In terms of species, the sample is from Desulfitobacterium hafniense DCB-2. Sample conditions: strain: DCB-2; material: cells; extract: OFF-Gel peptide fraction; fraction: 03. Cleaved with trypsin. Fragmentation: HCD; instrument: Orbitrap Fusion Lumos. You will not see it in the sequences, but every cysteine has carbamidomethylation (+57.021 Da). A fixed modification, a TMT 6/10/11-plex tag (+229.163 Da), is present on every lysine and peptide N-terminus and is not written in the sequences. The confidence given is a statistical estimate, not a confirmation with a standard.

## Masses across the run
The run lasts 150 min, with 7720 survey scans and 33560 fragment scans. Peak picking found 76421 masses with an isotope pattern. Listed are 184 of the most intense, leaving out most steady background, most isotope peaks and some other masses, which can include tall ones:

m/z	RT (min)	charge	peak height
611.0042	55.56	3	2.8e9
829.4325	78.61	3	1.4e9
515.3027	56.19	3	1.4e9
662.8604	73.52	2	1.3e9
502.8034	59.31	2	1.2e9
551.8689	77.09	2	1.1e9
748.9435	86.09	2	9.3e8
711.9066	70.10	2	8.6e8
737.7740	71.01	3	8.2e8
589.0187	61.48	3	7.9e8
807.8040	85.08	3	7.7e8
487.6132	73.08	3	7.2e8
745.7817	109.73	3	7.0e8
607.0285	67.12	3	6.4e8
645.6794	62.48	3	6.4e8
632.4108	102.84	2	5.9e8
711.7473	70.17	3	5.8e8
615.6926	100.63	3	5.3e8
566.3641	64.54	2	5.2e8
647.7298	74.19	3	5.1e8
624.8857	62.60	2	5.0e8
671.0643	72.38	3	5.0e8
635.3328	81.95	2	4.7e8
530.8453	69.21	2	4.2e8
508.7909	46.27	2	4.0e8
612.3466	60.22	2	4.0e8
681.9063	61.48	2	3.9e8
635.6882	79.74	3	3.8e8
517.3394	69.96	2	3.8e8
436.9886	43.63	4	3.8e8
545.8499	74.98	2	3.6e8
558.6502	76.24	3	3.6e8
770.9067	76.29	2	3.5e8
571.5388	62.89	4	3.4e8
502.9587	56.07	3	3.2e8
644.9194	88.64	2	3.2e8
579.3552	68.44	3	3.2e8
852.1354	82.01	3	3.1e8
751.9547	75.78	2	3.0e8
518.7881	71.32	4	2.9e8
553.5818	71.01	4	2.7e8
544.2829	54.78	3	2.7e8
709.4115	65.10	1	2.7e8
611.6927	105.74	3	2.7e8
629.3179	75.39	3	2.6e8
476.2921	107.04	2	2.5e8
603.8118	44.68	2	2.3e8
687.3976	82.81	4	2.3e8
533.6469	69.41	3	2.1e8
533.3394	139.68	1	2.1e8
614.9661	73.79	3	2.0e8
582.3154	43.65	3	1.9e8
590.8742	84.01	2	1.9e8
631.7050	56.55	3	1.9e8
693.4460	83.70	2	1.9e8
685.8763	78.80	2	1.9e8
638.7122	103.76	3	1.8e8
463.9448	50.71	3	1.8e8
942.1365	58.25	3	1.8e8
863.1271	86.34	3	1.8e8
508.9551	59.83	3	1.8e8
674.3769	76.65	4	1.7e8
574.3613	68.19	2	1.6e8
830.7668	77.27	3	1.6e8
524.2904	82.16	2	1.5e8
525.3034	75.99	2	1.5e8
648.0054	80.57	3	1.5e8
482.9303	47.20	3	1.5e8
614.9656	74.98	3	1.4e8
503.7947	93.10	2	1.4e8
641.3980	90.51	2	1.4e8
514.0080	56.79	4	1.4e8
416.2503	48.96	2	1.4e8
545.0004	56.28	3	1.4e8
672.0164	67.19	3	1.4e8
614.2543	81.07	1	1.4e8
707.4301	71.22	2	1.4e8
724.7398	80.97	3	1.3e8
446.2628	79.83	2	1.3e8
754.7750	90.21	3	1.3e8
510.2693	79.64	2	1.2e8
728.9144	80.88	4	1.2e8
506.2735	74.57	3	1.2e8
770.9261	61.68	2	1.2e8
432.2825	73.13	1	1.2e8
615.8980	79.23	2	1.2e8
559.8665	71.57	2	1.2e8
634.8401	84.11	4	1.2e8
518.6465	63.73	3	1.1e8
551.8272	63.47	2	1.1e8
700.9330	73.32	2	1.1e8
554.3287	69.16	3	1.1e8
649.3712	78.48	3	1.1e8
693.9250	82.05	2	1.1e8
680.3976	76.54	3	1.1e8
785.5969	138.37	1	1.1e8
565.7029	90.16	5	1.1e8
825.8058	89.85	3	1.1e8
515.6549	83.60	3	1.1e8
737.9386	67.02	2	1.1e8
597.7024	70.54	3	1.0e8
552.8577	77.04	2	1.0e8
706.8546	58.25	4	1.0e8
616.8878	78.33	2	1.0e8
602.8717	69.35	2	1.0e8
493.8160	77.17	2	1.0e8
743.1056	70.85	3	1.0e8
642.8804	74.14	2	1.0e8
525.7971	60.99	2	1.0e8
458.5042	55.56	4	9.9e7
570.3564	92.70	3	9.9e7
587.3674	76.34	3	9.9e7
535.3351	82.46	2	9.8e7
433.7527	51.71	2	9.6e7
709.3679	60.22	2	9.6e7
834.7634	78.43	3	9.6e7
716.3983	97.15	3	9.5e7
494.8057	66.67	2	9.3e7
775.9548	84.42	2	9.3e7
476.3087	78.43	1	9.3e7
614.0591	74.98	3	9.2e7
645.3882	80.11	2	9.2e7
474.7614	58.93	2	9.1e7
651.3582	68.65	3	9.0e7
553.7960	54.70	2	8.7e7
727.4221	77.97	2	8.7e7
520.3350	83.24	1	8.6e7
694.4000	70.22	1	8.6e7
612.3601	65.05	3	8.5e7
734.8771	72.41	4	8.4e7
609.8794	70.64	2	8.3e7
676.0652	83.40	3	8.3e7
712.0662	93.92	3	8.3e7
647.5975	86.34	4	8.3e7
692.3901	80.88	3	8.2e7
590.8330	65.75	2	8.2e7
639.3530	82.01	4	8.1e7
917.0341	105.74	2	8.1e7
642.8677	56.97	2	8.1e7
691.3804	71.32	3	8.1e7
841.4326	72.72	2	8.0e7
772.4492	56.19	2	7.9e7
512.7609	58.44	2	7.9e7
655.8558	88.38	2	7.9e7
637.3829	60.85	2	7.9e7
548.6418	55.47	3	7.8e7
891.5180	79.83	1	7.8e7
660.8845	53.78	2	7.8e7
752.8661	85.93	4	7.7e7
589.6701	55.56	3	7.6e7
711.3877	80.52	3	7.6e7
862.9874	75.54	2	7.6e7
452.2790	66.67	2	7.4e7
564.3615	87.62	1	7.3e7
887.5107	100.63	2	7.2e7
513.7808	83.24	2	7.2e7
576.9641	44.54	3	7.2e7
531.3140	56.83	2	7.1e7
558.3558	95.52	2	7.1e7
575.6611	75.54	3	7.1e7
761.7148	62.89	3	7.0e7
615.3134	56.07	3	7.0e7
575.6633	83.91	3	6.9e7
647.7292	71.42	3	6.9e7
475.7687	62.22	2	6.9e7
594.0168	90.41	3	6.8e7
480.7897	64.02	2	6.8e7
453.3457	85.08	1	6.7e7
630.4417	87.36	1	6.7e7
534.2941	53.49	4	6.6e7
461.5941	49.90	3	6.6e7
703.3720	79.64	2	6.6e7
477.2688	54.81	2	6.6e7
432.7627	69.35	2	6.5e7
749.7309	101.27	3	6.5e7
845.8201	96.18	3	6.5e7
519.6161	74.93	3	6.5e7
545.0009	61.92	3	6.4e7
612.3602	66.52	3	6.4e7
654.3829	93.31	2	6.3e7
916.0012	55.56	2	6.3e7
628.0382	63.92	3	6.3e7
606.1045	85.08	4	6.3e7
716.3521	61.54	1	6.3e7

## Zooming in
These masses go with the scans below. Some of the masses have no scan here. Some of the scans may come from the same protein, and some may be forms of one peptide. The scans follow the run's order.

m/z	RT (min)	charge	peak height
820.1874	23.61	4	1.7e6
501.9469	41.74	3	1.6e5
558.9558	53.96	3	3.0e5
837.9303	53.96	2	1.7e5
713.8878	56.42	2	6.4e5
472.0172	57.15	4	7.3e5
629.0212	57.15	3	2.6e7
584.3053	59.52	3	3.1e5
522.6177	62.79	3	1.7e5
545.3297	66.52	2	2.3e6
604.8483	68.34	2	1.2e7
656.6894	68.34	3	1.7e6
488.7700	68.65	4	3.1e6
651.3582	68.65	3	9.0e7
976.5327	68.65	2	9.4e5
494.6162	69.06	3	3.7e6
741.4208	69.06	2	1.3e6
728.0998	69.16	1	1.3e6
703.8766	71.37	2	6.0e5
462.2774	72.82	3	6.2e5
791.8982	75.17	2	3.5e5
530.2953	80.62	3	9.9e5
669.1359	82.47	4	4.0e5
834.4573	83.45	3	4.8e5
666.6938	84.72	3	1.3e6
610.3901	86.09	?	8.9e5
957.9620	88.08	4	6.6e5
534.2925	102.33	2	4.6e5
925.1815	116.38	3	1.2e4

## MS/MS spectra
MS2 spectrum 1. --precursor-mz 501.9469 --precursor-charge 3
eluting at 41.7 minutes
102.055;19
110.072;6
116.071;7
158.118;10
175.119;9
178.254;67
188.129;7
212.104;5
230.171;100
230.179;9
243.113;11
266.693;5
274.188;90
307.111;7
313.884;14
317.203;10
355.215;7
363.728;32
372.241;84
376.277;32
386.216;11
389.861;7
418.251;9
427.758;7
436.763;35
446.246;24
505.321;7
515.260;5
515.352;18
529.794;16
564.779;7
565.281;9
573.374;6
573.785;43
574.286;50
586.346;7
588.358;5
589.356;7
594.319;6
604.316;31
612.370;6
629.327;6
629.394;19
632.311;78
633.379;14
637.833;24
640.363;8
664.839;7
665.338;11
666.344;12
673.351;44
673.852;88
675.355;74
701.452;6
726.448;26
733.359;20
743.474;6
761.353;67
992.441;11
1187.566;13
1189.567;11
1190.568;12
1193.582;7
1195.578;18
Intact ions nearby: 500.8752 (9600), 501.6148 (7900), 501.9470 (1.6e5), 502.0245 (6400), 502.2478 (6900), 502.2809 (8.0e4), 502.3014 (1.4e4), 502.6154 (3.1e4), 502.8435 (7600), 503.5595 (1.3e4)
Fragment matches:
102.055 imm(E)
230.171 cleaved tag
266.693 y2 2+
317.203 b1
363.728 y4-NH3 2+
372.241 y4 2+
376.277 y1
418.251 a2
427.758 y5-H2O 2+
436.763 y5 2+
446.246 b2
515.352 y2-NH3
529.794 y7 2+
564.779 b8 2+
565.281 b8 2+ isotope
594.319 y8 2+
604.316 a4
629.394 y3-NH3
632.311 b4
726.448 y4-NH3
733.359 a5
743.474 y4
761.353 b5
Leading candidate: SEGEEPNRK, probability 99%
Source protein: RNA-binding protein KhpB (khpB, B8G0L4)

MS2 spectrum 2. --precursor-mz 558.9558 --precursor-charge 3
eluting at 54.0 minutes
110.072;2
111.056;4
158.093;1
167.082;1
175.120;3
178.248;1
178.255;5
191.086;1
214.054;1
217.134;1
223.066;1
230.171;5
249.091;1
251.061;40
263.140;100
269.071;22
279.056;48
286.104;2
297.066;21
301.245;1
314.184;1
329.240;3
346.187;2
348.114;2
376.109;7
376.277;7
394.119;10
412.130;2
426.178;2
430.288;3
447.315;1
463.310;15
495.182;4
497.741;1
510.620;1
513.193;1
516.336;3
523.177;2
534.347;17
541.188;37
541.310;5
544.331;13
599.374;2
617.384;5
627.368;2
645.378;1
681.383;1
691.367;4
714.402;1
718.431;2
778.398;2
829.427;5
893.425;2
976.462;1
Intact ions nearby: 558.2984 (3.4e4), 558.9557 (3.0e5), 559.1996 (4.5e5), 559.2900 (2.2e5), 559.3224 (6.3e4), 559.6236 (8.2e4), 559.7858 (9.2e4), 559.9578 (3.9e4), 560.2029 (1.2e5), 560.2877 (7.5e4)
Fragment matches:
230.171 cleaved tag
301.245 a1
329.240 b1
376.277 y1
430.288 b2
463.310 y2
516.336 a3
534.347 y3
544.331 b3
617.384 y4-CH4SO
627.368 b4-CH4SO
681.383 y4
691.367 b4
714.402 b5-CH4SO
718.431 y5-CH4SO
778.398 b5
829.427 b6-CH4SO
893.425 b6
976.462 b7-H2O
Leading candidate: VTNM(+15.99)SDTM(+15.99)ASK, probability 99%
Source protein: S-layer domain protein (Dhaf_0491, B8FU09)

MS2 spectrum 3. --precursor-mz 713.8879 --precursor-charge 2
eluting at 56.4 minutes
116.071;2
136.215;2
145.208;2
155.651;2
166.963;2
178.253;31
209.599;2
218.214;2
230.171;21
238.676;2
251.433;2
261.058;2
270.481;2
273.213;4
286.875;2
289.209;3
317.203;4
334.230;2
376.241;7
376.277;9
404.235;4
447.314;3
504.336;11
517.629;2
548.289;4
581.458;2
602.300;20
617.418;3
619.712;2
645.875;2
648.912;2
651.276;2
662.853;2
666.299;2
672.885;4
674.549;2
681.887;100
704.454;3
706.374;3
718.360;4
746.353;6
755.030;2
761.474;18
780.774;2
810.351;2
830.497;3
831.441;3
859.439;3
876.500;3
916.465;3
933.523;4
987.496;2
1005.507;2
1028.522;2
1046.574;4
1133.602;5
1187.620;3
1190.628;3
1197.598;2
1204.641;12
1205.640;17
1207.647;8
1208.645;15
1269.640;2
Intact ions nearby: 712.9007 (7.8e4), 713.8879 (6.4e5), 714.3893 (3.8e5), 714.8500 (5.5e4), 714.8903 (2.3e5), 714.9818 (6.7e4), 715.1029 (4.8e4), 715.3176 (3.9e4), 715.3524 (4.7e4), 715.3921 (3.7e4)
Fragment matches:
230.171 cleaved tag
289.209 a1
317.203 b1
376.241 a2
376.277 y1
404.235 b2
447.314 y2
504.336 y3
602.300 b4-CH4SO
617.418 y4
666.299 b4
681.887 p-CH4SO 2+
704.454 y5
746.353 b6-CH4SO
761.474 y6
810.351 b6
859.439 b7-CH4SO
876.500 y7
916.465 b8-CH4SO
987.496 b9-CH4SO
1046.574 y9-CH4SO
Leading candidate: SSM(+15.99)DGSIGAK, probability 99%
Source protein: Oxidoreductase FAD/NAD(P)-binding domain protein (Dhaf_4015, B8FT09)

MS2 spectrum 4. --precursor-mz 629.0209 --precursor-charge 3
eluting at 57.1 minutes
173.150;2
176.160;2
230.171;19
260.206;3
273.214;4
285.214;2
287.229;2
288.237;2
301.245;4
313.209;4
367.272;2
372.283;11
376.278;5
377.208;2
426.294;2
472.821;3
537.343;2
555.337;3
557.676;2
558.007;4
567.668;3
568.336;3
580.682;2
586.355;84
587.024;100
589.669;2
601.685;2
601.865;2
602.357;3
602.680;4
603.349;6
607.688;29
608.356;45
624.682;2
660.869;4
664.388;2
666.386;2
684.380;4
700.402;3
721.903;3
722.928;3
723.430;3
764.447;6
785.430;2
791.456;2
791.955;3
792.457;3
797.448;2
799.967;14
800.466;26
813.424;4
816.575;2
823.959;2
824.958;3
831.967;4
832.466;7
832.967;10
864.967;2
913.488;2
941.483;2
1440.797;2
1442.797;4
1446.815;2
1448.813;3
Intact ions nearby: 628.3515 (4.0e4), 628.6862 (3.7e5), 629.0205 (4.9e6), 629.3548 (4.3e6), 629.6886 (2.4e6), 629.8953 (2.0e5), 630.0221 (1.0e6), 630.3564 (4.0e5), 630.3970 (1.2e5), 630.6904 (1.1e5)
Fragment matches:
230.171 cleaved tag
367.272 y2 2+
376.278 y1
377.208 b1
426.294 b2-CH4SO
555.337 b3-CH4SO
607.688 p-CH4SO 3+
684.380 b4-CH4SO
813.424 b5-CH4SO
816.575 y3-CH4SO
941.483 b6-CH4SO
Leading candidate: M(+15.99)IEEEQM(+15.99)KK, probability 90%
Source protein: Large ribosomal subunit protein bL19 (rplS, B8FRL1)

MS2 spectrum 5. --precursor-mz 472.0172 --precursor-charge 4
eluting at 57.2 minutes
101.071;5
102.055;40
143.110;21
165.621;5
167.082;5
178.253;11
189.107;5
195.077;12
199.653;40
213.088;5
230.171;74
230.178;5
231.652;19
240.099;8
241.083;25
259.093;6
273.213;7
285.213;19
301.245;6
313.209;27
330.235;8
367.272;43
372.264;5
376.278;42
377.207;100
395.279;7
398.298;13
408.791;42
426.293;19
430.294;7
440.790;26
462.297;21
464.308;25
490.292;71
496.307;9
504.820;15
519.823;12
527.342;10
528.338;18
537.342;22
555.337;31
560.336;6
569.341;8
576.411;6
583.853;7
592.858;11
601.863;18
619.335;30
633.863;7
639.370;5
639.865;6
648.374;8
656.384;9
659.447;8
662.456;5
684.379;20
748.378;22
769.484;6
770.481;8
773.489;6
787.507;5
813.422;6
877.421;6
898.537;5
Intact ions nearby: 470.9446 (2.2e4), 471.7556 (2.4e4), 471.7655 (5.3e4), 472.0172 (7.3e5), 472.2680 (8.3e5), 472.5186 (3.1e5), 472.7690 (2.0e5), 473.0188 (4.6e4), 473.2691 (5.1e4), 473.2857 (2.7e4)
Same neutral mass as scan 4, at another charge and at about the same time. Recurring here: scan 4's b1, y1 and y2 2+.
Fragment matches:
101.071 imm(Q)
102.055 imm(E)
230.171 cleaved tag
367.272 y2 2+
376.278 y1
377.207 b1
408.791 y3-CH4SO 2+
426.293 b2-CH4SO
440.790 y3 2+
462.297 a2
490.292 b2
496.307 y4-NH3 2+
504.820 y4 2+
537.342 y5-CH4SO 2+
555.337 b3-CH4SO
560.336 y5-H2O 2+
569.341 y5 2+
601.863 y6-CH4SO 2+
619.335 b3
633.863 y6 2+
684.379 b4-CH4SO
748.378 b4
813.422 b5-CH4SO
877.421 b5
Leading candidate: M(+15.99)IEEEQM(+15.99)KK, probability 99%
Source protein: Large ribosomal subunit protein bL19 (rplS, B8FRL1)

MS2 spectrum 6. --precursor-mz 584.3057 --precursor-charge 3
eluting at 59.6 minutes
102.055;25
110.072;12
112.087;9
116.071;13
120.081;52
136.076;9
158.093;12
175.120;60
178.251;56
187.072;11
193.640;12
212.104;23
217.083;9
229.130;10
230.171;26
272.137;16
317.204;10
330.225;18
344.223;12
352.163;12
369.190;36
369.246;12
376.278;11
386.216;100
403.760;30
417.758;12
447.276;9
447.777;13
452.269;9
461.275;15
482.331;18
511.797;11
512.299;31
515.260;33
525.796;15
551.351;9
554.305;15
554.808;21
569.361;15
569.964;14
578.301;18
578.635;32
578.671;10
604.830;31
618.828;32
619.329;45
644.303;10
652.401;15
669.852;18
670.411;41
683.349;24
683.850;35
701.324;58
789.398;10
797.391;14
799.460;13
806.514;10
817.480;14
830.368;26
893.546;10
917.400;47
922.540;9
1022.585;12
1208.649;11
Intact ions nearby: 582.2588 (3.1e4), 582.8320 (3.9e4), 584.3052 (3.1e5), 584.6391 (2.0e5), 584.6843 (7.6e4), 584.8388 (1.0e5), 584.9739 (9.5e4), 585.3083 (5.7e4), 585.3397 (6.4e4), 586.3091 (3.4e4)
Fragment matches:
102.055 imm(E)
112.087 imm(R-NH3)
120.081 imm(F)
158.093 y1-NH3
175.120 y1
187.072 int EG
193.640 b1 2+
212.104 int PN
217.083 int SE
230.171 cleaved tag
272.137 y2-NH3
344.223 b4 2+
369.190 y3-NH3
386.216 y3
417.758 b5 2+
452.269 b6-H2O 2+
461.275 b6 2+
482.331 b2-NH3
515.260 y4
525.796 b7 2+
554.305 b8 2+
569.361 b3-NH3
578.301 p-H2O 3+
578.635 p-NH3 3+
618.828 b9 2+
619.329 b9 2+ isotope
644.303 y5
670.411 b4-NH3
683.349 b10 2+
683.850 b10 2+ isotope
701.324 y6
817.480 b5-NH3
830.368 y7
917.400 y8
Leading candidate: RISTFSEGEEPNR, probability 99%
Source protein: RNA-binding protein KhpB (khpB, B8G0L4)

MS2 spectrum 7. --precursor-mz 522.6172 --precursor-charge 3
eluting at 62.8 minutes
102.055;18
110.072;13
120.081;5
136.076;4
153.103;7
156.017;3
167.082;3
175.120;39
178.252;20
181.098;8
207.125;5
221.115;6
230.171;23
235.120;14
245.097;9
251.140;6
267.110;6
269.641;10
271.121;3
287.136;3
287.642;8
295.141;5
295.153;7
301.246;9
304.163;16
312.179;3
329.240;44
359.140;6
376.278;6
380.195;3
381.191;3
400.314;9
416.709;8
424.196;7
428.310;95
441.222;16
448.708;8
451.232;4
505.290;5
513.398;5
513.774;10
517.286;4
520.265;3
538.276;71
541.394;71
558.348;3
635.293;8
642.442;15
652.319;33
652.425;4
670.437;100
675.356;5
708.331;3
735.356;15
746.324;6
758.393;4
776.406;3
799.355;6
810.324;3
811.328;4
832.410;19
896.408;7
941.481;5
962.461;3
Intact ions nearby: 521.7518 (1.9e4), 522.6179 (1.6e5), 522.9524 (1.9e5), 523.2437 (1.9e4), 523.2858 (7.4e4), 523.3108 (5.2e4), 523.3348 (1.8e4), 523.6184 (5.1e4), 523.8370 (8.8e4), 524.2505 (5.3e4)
Fragment matches:
102.055 imm(E)
110.072 imm(H)
175.120 y1
207.125 int PH-CO
221.115 y3 2+
230.171 cleaved tag
235.120 int PH
245.097 int PM(+15.99)
267.110 int HE
269.641 y4 2+
287.136 y2-NH3
301.246 a1
304.163 y2
329.240 b1
359.140 int PM(+15.99)N
400.314 a2
416.709 y7-CH4SO 2+
424.196 y3-NH3
428.310 b2
441.222 y3
448.708 y7 2+
513.398 a3
520.265 y4-H2O
538.276 y4
541.394 b3
635.293 y5-NH3
642.442 a4
652.319 y5
652.425 b4-H2O
670.437 b4
735.356 y6-CH4SO
799.355 y6
832.410 y7-CH4SO
896.408 y7
Leading candidate: VVLEPM(+15.99)NPHER, probability 99%
Source protein: RNA-binding protein KhpB (khpB, B8G0L4)

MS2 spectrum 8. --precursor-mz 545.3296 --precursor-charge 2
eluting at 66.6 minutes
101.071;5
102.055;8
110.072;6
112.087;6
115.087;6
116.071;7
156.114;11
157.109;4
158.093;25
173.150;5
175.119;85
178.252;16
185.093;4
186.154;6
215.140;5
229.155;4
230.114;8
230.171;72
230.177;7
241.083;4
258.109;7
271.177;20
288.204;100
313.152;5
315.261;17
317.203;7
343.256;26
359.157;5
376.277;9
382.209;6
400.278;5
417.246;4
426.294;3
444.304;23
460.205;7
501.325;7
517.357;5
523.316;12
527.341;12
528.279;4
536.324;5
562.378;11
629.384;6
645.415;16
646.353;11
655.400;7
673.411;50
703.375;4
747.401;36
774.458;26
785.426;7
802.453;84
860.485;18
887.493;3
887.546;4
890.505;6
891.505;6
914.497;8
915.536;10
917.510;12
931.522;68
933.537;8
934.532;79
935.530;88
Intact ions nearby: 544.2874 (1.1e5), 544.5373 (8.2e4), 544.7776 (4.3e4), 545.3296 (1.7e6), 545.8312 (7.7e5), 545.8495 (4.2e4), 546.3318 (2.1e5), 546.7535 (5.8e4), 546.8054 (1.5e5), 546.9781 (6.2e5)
Fragment matches:
101.071 imm(Q)
102.055 imm(E)
112.087 imm(R-NH3)
157.109 y1-H2O
158.093 y1-NH3
175.119 y1
230.114 int TQ
230.171 cleaved tag
258.109 int QE
271.177 y2-NH3
288.204 y2
315.261 a1
343.256 b1
359.157 int TQE
417.246 y3
426.294 b2-H2O
444.304 b2
460.205 int TTQE
517.357 a3
527.341 b3-H2O
528.279 y4-NH3
536.324 p-H2O 2+
645.415 a4
646.353 y5
655.400 b4-H2O
673.411 b4
747.401 y6
774.458 a5
785.426 b5-NH3
802.453 b5
887.546 a6
915.536 b6
Leading candidate: LTTQELR, probability 65%
Source protein: nitrite reductase (cytochrome; ammonia-forming) (Dhaf_4234, B8FUH1), if the peptide is right

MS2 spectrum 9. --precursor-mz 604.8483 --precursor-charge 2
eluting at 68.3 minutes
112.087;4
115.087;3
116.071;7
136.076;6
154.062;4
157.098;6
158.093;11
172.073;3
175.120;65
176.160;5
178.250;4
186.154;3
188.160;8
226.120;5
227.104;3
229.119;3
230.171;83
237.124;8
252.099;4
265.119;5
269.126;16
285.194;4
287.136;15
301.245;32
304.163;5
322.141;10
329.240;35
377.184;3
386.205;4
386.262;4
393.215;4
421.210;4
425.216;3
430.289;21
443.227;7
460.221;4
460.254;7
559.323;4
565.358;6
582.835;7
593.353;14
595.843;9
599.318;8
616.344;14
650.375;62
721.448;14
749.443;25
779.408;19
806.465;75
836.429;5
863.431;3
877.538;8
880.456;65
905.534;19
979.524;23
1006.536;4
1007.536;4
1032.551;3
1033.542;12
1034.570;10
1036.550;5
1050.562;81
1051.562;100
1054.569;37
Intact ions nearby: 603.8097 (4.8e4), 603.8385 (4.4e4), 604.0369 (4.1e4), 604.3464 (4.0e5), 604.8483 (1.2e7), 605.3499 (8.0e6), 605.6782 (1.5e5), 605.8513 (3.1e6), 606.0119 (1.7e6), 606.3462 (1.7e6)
Fragment matches:
112.087 imm(R-NH3)
136.076 imm(Y)
157.098 int GV
158.093 y1-NH3
175.120 y1
229.119 int VE
230.171 cleaved tag
237.124 int TY-CO
265.119 int TY
287.136 y2-NH3
301.245 a1
304.163 y2
322.141 int TYG
329.240 b1
377.184 int YGVG
386.205 y3-NH3
421.210 int TYGV
430.289 b2
443.227 y4-NH3
460.254 y4
559.323 y5
565.358 a3
593.353 b3
595.843 p-H2O 2+
599.318 y6-NH3
616.344 y6
650.375 b4
721.448 a5
749.443 b5
779.408 y7
806.465 b6
863.431 y8-NH3
877.538 a7
880.456 y8
905.534 b7
1034.570 b8
Leading candidate: VTYGVGVER, probability 99%
Source protein: Large ribosomal subunit protein bL19 (rplS, B8FRL1)

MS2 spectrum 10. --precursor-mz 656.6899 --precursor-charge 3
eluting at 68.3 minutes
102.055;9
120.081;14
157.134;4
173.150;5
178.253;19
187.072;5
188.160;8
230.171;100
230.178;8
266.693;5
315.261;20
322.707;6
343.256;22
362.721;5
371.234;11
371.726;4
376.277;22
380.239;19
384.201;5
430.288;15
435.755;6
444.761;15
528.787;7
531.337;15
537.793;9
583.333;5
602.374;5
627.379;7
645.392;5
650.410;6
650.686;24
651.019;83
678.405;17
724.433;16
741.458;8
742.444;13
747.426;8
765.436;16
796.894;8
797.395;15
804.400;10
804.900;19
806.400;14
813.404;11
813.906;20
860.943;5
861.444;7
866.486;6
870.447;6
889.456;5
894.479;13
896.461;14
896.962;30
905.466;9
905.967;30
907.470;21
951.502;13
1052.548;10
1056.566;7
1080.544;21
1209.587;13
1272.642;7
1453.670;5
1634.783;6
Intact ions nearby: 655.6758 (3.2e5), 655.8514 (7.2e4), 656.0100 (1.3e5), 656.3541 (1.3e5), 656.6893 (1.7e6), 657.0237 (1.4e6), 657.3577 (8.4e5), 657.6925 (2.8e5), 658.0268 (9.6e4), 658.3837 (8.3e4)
Against scan 1, this peptide measures about 464.23 Da heavier. Recurring here: scan 1's y1 and y2 2+. Shifted by that mass, divided by the ion's charge: that scan's b8 2+ to 796.894 (b12 2+ here).
Fragment matches:
102.055 imm(E)
120.081 imm(F)
187.072 int EG
230.171 cleaved tag
266.693 y2 2+
315.261 a1
343.256 b1
371.726 y4-NH3 2+
376.277 y1
380.239 y4 2+
384.201 int P(+15.99)NR
430.288 b2
435.755 y5-H2O 2+
444.761 y5 2+
528.787 y7-H2O 2+
531.337 b3
537.793 y7 2+
650.410 a4
650.686 p-H2O 3+
651.019 p-NH3 3+
678.405 b4
741.458 y4-H2O
742.444 y4-NH3
747.426 b5-H2O
765.436 b5
796.894 b12 2+
797.395 b12 2+ isotope
804.400 y12-H2O 2+
804.900 y12-H2O 2+ isotope
813.404 y12 2+
813.906 y12 2+ isotope
866.486 a6
894.479 b6
951.502 b7
1052.548 a8
1056.566 y7-H2O
1080.544 b8
1209.587 b9
1272.642 y9-H2O
Leading candidate: ISTFSEGEEP(+15.99)NRK, probability 60%
Source protein: RNA-binding protein KhpB (khpB, B8G0L4), if the peptide is right

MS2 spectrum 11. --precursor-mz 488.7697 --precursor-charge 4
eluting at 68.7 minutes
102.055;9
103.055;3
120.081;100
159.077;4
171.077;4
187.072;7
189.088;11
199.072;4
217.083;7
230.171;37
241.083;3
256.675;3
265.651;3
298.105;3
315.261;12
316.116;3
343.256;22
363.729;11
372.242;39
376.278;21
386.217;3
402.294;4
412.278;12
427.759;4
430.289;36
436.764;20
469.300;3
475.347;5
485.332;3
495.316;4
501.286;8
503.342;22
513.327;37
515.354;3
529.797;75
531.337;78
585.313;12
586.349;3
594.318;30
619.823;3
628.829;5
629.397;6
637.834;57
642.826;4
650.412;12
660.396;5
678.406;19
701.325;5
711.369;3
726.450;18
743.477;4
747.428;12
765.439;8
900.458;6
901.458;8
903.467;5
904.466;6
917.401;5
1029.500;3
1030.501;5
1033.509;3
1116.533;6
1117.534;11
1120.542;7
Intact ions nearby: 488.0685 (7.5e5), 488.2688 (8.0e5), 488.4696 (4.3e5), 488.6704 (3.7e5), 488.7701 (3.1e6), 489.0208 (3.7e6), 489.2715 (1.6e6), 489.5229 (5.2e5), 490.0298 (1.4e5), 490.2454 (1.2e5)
Relative to scan 1, the neutral mass is about 448.23 Da heavier. Shared peaks include that scan's y1, y4, y4 2+, y5 2+, y7 2+ and y8 2+. Shifted by that mass: scan 1's b1 to 765.439 (b5 here).
Fragment matches:
102.055 imm(E)
120.081 imm(F)
159.077 int EG-CO
171.077 int ST-H2O
187.072 int EG
189.088 int ST
199.072 int SE-H2O
217.083 int SE
230.171 cleaved tag
298.105 int EGE-H2O
315.261 a1
316.116 int EGE
343.256 b1
363.729 y4-NH3 2+
372.242 y4 2+
376.278 y1
402.294 a2
412.278 b2-H2O
427.759 y5-H2O 2+
430.289 b2
436.764 y5 2+
501.286 y6 2+
503.342 a3
513.327 b3-H2O
515.354 y2-NH3
529.797 y7 2+
531.337 b3
585.313 y8-H2O 2+
594.318 y8 2+
628.829 y9-H2O 2+
629.397 y3-NH3
637.834 y9 2+
650.412 a4
660.396 b4-H2O
678.406 b4
711.369 y10 2+
726.450 y4-NH3
743.477 y4
747.428 b5-H2O
765.439 b5
Leading candidate: ISTFSEGEEPNRK, probability 99%
Source protein: RNA-binding protein KhpB (khpB, B8G0L4)

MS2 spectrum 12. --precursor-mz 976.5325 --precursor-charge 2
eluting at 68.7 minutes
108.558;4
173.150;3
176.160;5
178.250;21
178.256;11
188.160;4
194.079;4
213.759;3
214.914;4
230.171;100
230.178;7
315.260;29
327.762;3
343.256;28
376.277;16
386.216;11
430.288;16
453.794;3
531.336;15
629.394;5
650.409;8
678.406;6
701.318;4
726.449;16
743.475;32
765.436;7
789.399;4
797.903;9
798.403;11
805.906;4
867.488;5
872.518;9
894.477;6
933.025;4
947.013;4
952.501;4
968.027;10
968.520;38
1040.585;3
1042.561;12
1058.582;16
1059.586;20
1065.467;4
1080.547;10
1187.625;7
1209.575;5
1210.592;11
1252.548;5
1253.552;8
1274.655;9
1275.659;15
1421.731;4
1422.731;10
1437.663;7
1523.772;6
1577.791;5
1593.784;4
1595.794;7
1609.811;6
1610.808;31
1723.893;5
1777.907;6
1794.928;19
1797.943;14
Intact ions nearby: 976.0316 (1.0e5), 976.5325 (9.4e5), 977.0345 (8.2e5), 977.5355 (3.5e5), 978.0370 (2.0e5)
Same neutral mass as scan 11, in a different charge state and at about the same time. Recurring here: scan 11's b1, b2, b3, b4, b5, y1 and y4.
Fragment matches:
230.171 cleaved tag
315.260 a1
343.256 b1
376.277 y1
430.288 b2
531.336 b3
629.394 y3-NH3
650.409 a4
678.406 b4
726.449 y4-NH3
743.475 y4
765.436 b5
872.518 y5
894.477 b6
968.027 p-NH3 2+
1058.582 y7
1059.586 y7 isotope
1080.547 b8
1187.625 y8
1274.655 y9
1421.731 y10
1609.811 y12
Leading candidate: ISTFSEGEEPNRK, probability 99%
Source protein: RNA-binding protein KhpB (khpB, B8G0L4)

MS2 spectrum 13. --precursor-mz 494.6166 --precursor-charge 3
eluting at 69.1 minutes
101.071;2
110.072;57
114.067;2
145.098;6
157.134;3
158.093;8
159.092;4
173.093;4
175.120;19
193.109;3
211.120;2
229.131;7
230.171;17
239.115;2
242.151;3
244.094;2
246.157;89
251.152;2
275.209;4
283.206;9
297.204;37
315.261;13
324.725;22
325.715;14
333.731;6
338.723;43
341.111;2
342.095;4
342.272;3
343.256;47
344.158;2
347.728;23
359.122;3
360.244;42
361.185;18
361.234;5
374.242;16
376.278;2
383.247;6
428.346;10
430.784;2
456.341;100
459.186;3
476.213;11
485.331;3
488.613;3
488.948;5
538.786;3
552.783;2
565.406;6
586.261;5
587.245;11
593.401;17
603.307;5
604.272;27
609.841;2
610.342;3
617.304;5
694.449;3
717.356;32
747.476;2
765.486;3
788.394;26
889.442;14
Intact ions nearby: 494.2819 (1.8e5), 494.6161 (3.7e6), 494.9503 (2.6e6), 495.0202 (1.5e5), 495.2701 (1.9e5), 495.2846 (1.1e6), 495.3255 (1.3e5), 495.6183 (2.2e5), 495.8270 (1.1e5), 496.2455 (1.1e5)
Fragment matches:
101.071 imm(Q)
110.072 imm(H)
145.098 int TA-CO
158.093 y1-NH3
173.093 int TA
175.120 y1
211.120 int HT-CO
229.131 y2-NH3
230.171 cleaved tag
239.115 int HT
242.151 int LQ
244.094 int QD
246.157 y2
251.152 int IH
297.204 b3 2+
315.261 a1
338.723 b4-H2O 2+
343.256 b1
344.158 y3-NH3
347.728 b4 2+
359.122 int QDD
361.185 y3
374.242 b5-H2O 2+
383.247 b5 2+
428.346 a2
430.784 b6-H2O 2+
456.341 b2
459.186 y4-NH3
476.213 y4
488.613 p-H2O 3+
565.406 a3
586.261 y5-H2O
587.245 y5-NH3
593.401 b3
604.272 y5
609.841 b9-H2O 2+
694.449 b4
717.356 y6
747.476 b5-H2O
765.486 b5
788.394 y7
889.442 y8
Leading candidate: IIHTALQDDAR, probability 99%
Source protein: RNA-binding protein KhpB (khpB, B8G0L4)

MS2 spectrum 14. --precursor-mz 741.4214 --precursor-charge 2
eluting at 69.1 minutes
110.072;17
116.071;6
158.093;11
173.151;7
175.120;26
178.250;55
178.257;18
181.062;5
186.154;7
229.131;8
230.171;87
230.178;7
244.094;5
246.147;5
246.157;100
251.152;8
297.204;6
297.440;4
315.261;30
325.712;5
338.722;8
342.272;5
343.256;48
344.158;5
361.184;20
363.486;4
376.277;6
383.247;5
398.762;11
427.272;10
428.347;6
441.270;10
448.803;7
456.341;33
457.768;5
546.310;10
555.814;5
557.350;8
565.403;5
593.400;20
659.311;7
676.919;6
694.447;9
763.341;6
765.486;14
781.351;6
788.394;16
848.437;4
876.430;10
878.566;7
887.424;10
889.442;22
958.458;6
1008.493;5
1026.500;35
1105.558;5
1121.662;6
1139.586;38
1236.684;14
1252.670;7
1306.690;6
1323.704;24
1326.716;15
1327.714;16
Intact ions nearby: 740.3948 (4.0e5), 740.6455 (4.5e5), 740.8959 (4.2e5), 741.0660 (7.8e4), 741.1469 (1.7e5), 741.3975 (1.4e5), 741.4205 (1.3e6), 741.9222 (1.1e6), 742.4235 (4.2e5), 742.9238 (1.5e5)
Same neutral mass as scan 13, in a different charge state and at about the same time. The peaks in common include that scan's b4, b5, b5 2+, y1, y2, y3, y7 and y8.
Fragment matches:
110.072 imm(H)
158.093 y1-NH3
175.120 y1
229.131 y2-NH3
230.171 cleaved tag
244.094 int QD
246.157 y2
251.152 int IH
315.261 a1
343.256 b1
344.158 y3-NH3
361.184 y3
383.247 b5 2+
428.347 a2
456.341 b2
565.403 a3
593.400 b3
694.447 b4
765.486 b5
788.394 y7
878.566 b6
889.442 y8
1008.493 y9-H2O
1026.500 y9
1121.662 b8
1139.586 y10
1236.684 b9
Leading candidate: IIHTALQDDAR, probability 99%
Source protein: RNA-binding protein KhpB (khpB, B8G0L4)

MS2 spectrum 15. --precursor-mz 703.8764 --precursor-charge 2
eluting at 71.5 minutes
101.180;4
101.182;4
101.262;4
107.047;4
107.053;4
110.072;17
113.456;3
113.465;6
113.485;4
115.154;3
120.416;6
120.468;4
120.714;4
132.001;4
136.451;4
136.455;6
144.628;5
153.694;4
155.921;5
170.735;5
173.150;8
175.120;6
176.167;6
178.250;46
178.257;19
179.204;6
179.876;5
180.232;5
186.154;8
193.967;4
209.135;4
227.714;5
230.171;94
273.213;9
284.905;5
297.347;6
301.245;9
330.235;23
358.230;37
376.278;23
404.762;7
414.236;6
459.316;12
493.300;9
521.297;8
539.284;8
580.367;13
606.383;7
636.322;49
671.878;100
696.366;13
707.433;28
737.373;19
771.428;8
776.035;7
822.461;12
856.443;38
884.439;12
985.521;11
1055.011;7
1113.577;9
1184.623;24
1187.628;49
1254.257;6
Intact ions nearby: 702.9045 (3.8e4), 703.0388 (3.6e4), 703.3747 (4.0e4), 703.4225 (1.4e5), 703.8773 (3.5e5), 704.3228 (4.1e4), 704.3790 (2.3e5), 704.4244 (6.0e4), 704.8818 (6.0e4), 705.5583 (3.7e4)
Fragment matches:
230.171 cleaved tag
330.235 a1
358.230 b1
376.278 y1
459.316 y2-CH4SO
493.300 a2
521.297 b2
606.383 y3-CH4SO
636.322 b3
671.878 p-CH4SO 2+
707.433 y4-CH4SO
737.373 b4
771.428 y4
822.461 y5-CH4SO
856.443 a5
884.439 b5
985.521 y6-CH4SO
Leading candidate: QYDTFM(+15.99)K, probability 99%
Source protein: nitrite reductase (cytochrome; ammonia-forming) (Dhaf_4234, B8FUH1)

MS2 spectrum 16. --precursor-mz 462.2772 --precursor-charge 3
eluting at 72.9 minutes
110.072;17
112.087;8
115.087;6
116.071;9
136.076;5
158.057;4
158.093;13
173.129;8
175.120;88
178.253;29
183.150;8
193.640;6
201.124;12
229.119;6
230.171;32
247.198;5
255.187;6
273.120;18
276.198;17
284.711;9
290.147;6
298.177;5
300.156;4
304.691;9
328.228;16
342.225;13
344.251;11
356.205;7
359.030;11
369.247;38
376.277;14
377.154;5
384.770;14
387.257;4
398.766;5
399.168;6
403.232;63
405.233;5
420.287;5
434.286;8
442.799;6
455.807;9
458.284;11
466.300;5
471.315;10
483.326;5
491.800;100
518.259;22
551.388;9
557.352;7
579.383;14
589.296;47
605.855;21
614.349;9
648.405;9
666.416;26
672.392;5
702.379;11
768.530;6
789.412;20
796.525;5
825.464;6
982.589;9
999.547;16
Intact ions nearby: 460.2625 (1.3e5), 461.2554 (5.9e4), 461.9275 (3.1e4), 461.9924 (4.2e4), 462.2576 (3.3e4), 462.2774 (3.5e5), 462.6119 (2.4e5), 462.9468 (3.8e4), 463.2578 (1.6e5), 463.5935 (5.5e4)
Fragment matches:
112.087 imm(R-NH3)
158.093 y1-NH3
173.129 int IS-CO
175.120 y1
193.640 b1 2+
201.124 int IS
229.119 int DI
230.171 cleaved tag
273.120 y2-NH3
290.147 y2
298.177 int PIS
300.156 int IAD
342.225 b4 2+
398.766 b5 2+
403.232 y3
434.286 b6 2+
466.300 b2-NH3
483.326 b2
491.800 b7 2+
518.259 y4
579.383 b3-NH3
589.296 y5
605.855 b9 2+
666.416 b4-NH3
702.379 y6
768.530 a5
789.412 y7
796.525 b5
982.589 b7
999.547 y9
Leading candidate: RPISIADIDR, probability 99%
Source protein: Oxidoreductase FAD/NAD(P)-binding domain protein (Dhaf_4015, B8FT09)

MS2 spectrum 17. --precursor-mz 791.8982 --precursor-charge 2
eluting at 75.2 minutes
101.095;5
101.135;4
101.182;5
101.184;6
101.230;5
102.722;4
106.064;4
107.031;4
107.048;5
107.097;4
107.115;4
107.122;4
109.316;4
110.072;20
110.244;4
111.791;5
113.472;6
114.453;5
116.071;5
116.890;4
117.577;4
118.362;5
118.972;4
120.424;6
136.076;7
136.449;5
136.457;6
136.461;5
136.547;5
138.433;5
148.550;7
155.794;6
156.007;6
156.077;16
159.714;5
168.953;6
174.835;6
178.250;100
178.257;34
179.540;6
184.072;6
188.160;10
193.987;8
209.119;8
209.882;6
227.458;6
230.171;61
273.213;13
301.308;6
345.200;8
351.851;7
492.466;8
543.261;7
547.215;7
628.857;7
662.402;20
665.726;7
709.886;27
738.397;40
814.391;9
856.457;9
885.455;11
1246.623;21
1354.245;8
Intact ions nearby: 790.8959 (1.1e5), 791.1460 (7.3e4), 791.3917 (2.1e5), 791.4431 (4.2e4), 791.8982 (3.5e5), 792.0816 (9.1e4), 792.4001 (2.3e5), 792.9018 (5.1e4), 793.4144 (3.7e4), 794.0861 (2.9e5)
Fragment matches: nothing assigned
Leading candidate: no peptide assigned

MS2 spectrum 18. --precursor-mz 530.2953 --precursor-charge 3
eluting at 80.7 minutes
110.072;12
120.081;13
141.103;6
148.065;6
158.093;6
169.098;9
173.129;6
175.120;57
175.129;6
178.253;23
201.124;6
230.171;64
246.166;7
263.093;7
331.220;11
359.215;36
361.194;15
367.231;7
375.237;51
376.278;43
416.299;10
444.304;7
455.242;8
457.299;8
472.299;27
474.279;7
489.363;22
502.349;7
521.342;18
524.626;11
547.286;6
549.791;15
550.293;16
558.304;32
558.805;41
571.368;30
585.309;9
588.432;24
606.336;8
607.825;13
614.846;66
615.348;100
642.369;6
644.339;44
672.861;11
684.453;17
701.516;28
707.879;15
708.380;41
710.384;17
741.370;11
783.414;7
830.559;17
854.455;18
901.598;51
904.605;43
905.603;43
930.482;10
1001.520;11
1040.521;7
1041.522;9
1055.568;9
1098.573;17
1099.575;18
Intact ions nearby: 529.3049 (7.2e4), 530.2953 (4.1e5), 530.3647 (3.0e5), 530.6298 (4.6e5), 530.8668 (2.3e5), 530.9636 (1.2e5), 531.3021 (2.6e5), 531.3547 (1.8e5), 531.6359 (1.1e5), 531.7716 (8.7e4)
Fragment matches: nothing assigned
Leading candidate: no confident match

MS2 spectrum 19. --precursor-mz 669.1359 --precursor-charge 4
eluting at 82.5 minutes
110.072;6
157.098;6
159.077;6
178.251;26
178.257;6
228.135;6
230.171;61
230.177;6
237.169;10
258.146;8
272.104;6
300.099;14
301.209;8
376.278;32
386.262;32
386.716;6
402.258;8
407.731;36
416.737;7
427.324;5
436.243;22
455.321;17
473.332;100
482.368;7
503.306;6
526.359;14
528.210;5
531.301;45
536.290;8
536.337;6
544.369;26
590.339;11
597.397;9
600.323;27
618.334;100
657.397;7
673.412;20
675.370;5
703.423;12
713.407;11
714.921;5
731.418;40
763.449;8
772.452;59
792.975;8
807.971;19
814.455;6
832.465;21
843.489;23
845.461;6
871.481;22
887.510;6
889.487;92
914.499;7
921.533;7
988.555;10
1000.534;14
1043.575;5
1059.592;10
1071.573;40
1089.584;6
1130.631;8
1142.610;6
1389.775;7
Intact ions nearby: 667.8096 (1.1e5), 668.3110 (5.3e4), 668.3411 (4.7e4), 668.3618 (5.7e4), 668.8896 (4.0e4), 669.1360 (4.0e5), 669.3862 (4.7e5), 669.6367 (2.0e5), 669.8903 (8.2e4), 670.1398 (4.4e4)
Fragment matches:
157.098 int GV
159.077 int TG
228.135 int GVA
230.171 cleaved tag
237.169 y2 2+
258.146 int TGV
301.209 b1
376.278 y1
402.258 b2
455.321 y2-H2O
473.332 y2
503.306 a3
526.359 y3-H2O
531.301 b3
536.290 y7-H2O 2+
544.369 y3
590.339 a4
597.397 int AAPK
600.323 b4-H2O
618.334 b4
657.397 int PKW(+15.99)
673.412 y4
675.370 int KW(+15.99)D
703.423 a5
713.407 b5-H2O
714.921 y8-H2O 2+
731.418 b5
763.449 y9-H2O 2+
772.452 y9 2+
792.975 b12 2+
807.971 y10 2+
814.455 b6-H2O
832.465 b6
843.489 y11 2+
871.481 b7-H2O
887.510 y6
889.487 b7
921.533 y13 2+
988.555 b8
1000.534 int PKW(+15.99)DVE
1059.592 b9
1071.573 y7-H2O
1089.584 y7
1130.631 b10
Leading candidate: ATESITGVAAPKW(+15.99)DVEAPK, probability 90%
Source protein: nitrite reductase (cytochrome; ammonia-forming) (Dhaf_4234, B8FUH1)

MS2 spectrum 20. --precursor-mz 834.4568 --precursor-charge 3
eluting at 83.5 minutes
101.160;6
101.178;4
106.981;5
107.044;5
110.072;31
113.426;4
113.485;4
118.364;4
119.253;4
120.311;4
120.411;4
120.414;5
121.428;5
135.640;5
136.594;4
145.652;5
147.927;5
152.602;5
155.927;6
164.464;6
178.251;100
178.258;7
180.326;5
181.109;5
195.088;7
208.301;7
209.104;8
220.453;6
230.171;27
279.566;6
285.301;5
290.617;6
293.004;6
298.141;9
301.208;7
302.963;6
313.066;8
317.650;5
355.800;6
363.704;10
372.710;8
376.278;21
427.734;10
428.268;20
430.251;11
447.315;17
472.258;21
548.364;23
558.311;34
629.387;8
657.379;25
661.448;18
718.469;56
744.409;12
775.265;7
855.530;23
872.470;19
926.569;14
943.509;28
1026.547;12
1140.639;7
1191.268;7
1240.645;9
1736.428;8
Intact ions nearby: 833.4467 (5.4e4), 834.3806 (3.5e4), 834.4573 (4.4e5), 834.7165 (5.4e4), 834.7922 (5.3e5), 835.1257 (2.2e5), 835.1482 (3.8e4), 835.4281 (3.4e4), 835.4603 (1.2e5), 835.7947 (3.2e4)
Fragment matches:
110.072 imm(H)
181.109 int AH-CO
195.088 int HG
209.104 int AH
230.171 cleaved tag
301.208 b1
376.278 y1
428.268 y6 2+
430.251 b2
447.315 y2
548.364 y3
558.311 b3
629.387 a4
657.379 b4
661.448 y4
718.469 y5
744.409 b5
855.530 y6
872.470 b6
926.569 y7
943.509 b7
1026.547 b8-CH4SO
1240.645 b10-CH4SO
Leading candidate: AEQVSQAM(+15.99)VDSLAAHGLTAK, probability 99%
Source protein: Homoserine kinase (thrB, B8FU92)

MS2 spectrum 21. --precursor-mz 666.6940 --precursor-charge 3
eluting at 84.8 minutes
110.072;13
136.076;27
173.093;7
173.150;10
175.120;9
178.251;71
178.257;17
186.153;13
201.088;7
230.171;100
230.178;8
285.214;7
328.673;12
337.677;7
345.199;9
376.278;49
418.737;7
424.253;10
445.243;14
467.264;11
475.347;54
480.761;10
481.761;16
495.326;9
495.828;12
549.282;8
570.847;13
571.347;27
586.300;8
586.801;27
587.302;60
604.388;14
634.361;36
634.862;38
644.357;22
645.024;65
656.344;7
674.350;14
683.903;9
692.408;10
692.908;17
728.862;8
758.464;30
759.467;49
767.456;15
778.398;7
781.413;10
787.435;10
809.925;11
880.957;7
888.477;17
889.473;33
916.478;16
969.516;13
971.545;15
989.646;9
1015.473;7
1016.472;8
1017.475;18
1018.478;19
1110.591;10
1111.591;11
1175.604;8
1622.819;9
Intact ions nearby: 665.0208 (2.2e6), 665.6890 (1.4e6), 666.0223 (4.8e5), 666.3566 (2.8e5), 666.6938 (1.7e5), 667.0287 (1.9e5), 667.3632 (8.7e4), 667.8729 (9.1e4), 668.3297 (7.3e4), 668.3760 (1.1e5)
Fragment matches:
110.072 imm(H)
136.076 imm(Y)
230.171 cleaved tag
328.673 b4-H2O 2+
337.677 b4 2+
376.278 y1
424.253 b2
475.347 y2
604.388 y3
656.344 b4-H2O
674.350 b4
767.456 y4
787.435 b5
888.477 a6
916.478 b6
969.516 y6
Leading candidate: HGYSLELSDYEVK, probability 99%
Source protein: DUF362 domain-containing protein (Dhaf_0920, B8FY96)

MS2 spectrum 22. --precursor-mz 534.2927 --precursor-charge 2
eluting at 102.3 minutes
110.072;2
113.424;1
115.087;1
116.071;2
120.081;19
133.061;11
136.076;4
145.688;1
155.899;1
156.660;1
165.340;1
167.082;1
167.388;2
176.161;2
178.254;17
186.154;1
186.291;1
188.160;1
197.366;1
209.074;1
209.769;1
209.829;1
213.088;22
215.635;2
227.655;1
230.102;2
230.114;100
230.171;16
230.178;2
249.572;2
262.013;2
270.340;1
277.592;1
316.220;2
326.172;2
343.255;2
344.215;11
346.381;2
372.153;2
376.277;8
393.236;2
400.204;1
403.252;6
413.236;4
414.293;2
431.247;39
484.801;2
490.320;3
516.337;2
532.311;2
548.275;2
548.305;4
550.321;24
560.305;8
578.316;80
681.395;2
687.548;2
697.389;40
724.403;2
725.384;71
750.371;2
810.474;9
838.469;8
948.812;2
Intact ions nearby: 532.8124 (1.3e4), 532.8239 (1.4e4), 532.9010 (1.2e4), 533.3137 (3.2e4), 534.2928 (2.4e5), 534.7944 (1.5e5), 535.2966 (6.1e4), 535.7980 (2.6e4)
Fragment matches:
120.081 imm(F)
133.061 y1
213.088 y2-NH3
230.114 y2
230.171 cleaved tag
316.220 a1
326.172 y3-NH3
344.215 b1
403.252 a2
413.236 b2-H2O
431.247 b2
550.321 a3
560.305 b3-H2O
578.316 b3
697.389 a4
725.384 b4
810.474 a5
838.469 b5
Leading candidate: NSFFLPN, probability 98%
Source protein: S-layer domain protein (Dhaf_0491, B8FU09)

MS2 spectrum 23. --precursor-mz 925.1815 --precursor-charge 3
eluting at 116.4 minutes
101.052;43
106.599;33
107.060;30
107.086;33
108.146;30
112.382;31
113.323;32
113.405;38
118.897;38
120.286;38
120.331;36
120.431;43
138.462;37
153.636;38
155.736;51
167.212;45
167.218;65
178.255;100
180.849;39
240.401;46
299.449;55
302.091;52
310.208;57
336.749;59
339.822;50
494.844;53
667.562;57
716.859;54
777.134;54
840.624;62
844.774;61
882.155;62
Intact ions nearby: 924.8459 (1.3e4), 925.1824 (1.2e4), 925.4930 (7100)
Fragment matches: nothing assigned
Leading candidate: no peptide assigned

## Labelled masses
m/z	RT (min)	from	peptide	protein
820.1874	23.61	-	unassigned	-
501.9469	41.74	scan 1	SEGEEPNRK	khpB
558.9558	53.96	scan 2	VTNM(+15.99)SDTM(+15.99)ASK	S-layer domain protein (B8FU09)
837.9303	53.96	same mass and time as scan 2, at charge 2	VTNM(+15.99)SDTM(+15.99)ASK	S-layer domain protein (B8FU09)
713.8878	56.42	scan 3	SSM(+15.99)DGSIGAK	Oxidoreductase FAD/NAD(P)-binding domain protein (B8FT09)
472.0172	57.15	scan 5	M(+15.99)IEEEQM(+15.99)KK	rplS
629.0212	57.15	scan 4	M(+15.99)IEEEQM(+15.99)KK	rplS
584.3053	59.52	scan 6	RISTFSEGEEPNR	khpB
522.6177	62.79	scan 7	VVLEPM(+15.99)NPHER	khpB
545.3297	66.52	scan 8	LTTQELR (uncertain)	nitrite reductase (cytochrome; ammonia-forming) (B8FUH1), if the peptide is right
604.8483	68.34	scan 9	VTYGVGVER	rplS
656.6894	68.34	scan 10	ISTFSEGEEP(+15.99)NRK (uncertain)	khpB, if the peptide is right
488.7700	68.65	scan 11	ISTFSEGEEPNRK	khpB
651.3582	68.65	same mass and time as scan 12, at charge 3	ISTFSEGEEPNRK	khpB
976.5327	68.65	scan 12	ISTFSEGEEPNRK	khpB
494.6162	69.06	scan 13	IIHTALQDDAR	khpB
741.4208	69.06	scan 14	IIHTALQDDAR	khpB
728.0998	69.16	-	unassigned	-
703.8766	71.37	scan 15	QYDTFM(+15.99)K	nitrite reductase (cytochrome; ammonia-forming) (B8FUH1)
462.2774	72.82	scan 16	RPISIADIDR	Oxidoreductase FAD/NAD(P)-binding domain protein (B8FT09)
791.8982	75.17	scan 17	unassigned	-
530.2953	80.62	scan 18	unassigned	-
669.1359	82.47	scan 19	ATESITGVAAPKW(+15.99)DVEAPK	nitrite reductase (cytochrome; ammonia-forming) (B8FUH1)
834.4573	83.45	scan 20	AEQVSQAM(+15.99)VDSLAAHGLTAK	thrB
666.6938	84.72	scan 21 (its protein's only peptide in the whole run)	HGYSLELSDYEVK	DUF362 domain-containing protein (B8FY96) (rests on one peptide)
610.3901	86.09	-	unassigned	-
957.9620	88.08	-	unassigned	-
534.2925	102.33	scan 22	NSFFLPN	S-layer domain protein (B8FU09)
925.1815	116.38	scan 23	unassigned	-

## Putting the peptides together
- Scans 1, 6, 7, 11, 12, 13 and 14: 5 peptides of RNA-binding protein KhpB (khpB, B8G0L4). These scans cover residues 165-175 and 177-200 of its 212 residues. Scan 10 may belong here too.
- Scans 2 and 22: 2 peptides of S-layer domain protein (Dhaf_0491, B8FU09). These scans cover residues 319-329 and 347-353 of its 857 residues.
- Scans 3 and 16: 2 peptides of Oxidoreductase FAD/NAD(P)-binding domain protein (Dhaf_4015, B8FT09). These scans cover residues 53-62 and 164-173 of its 273 residues.
- Scans 4, 5 and 9: 2 peptides of Large ribosomal subunit protein bL19 (rplS, B8FRL1). These scans cover residues 6-14 and 63-71 of its 113 residues.
- Scans 15 and 19: 2 peptides of nitrite reductase (cytochrome; ammonia-forming) (Dhaf_4234, B8FUH1). These scans cover residues 41-47 and 398-416 of its 434 residues. Scan 8 may belong here too.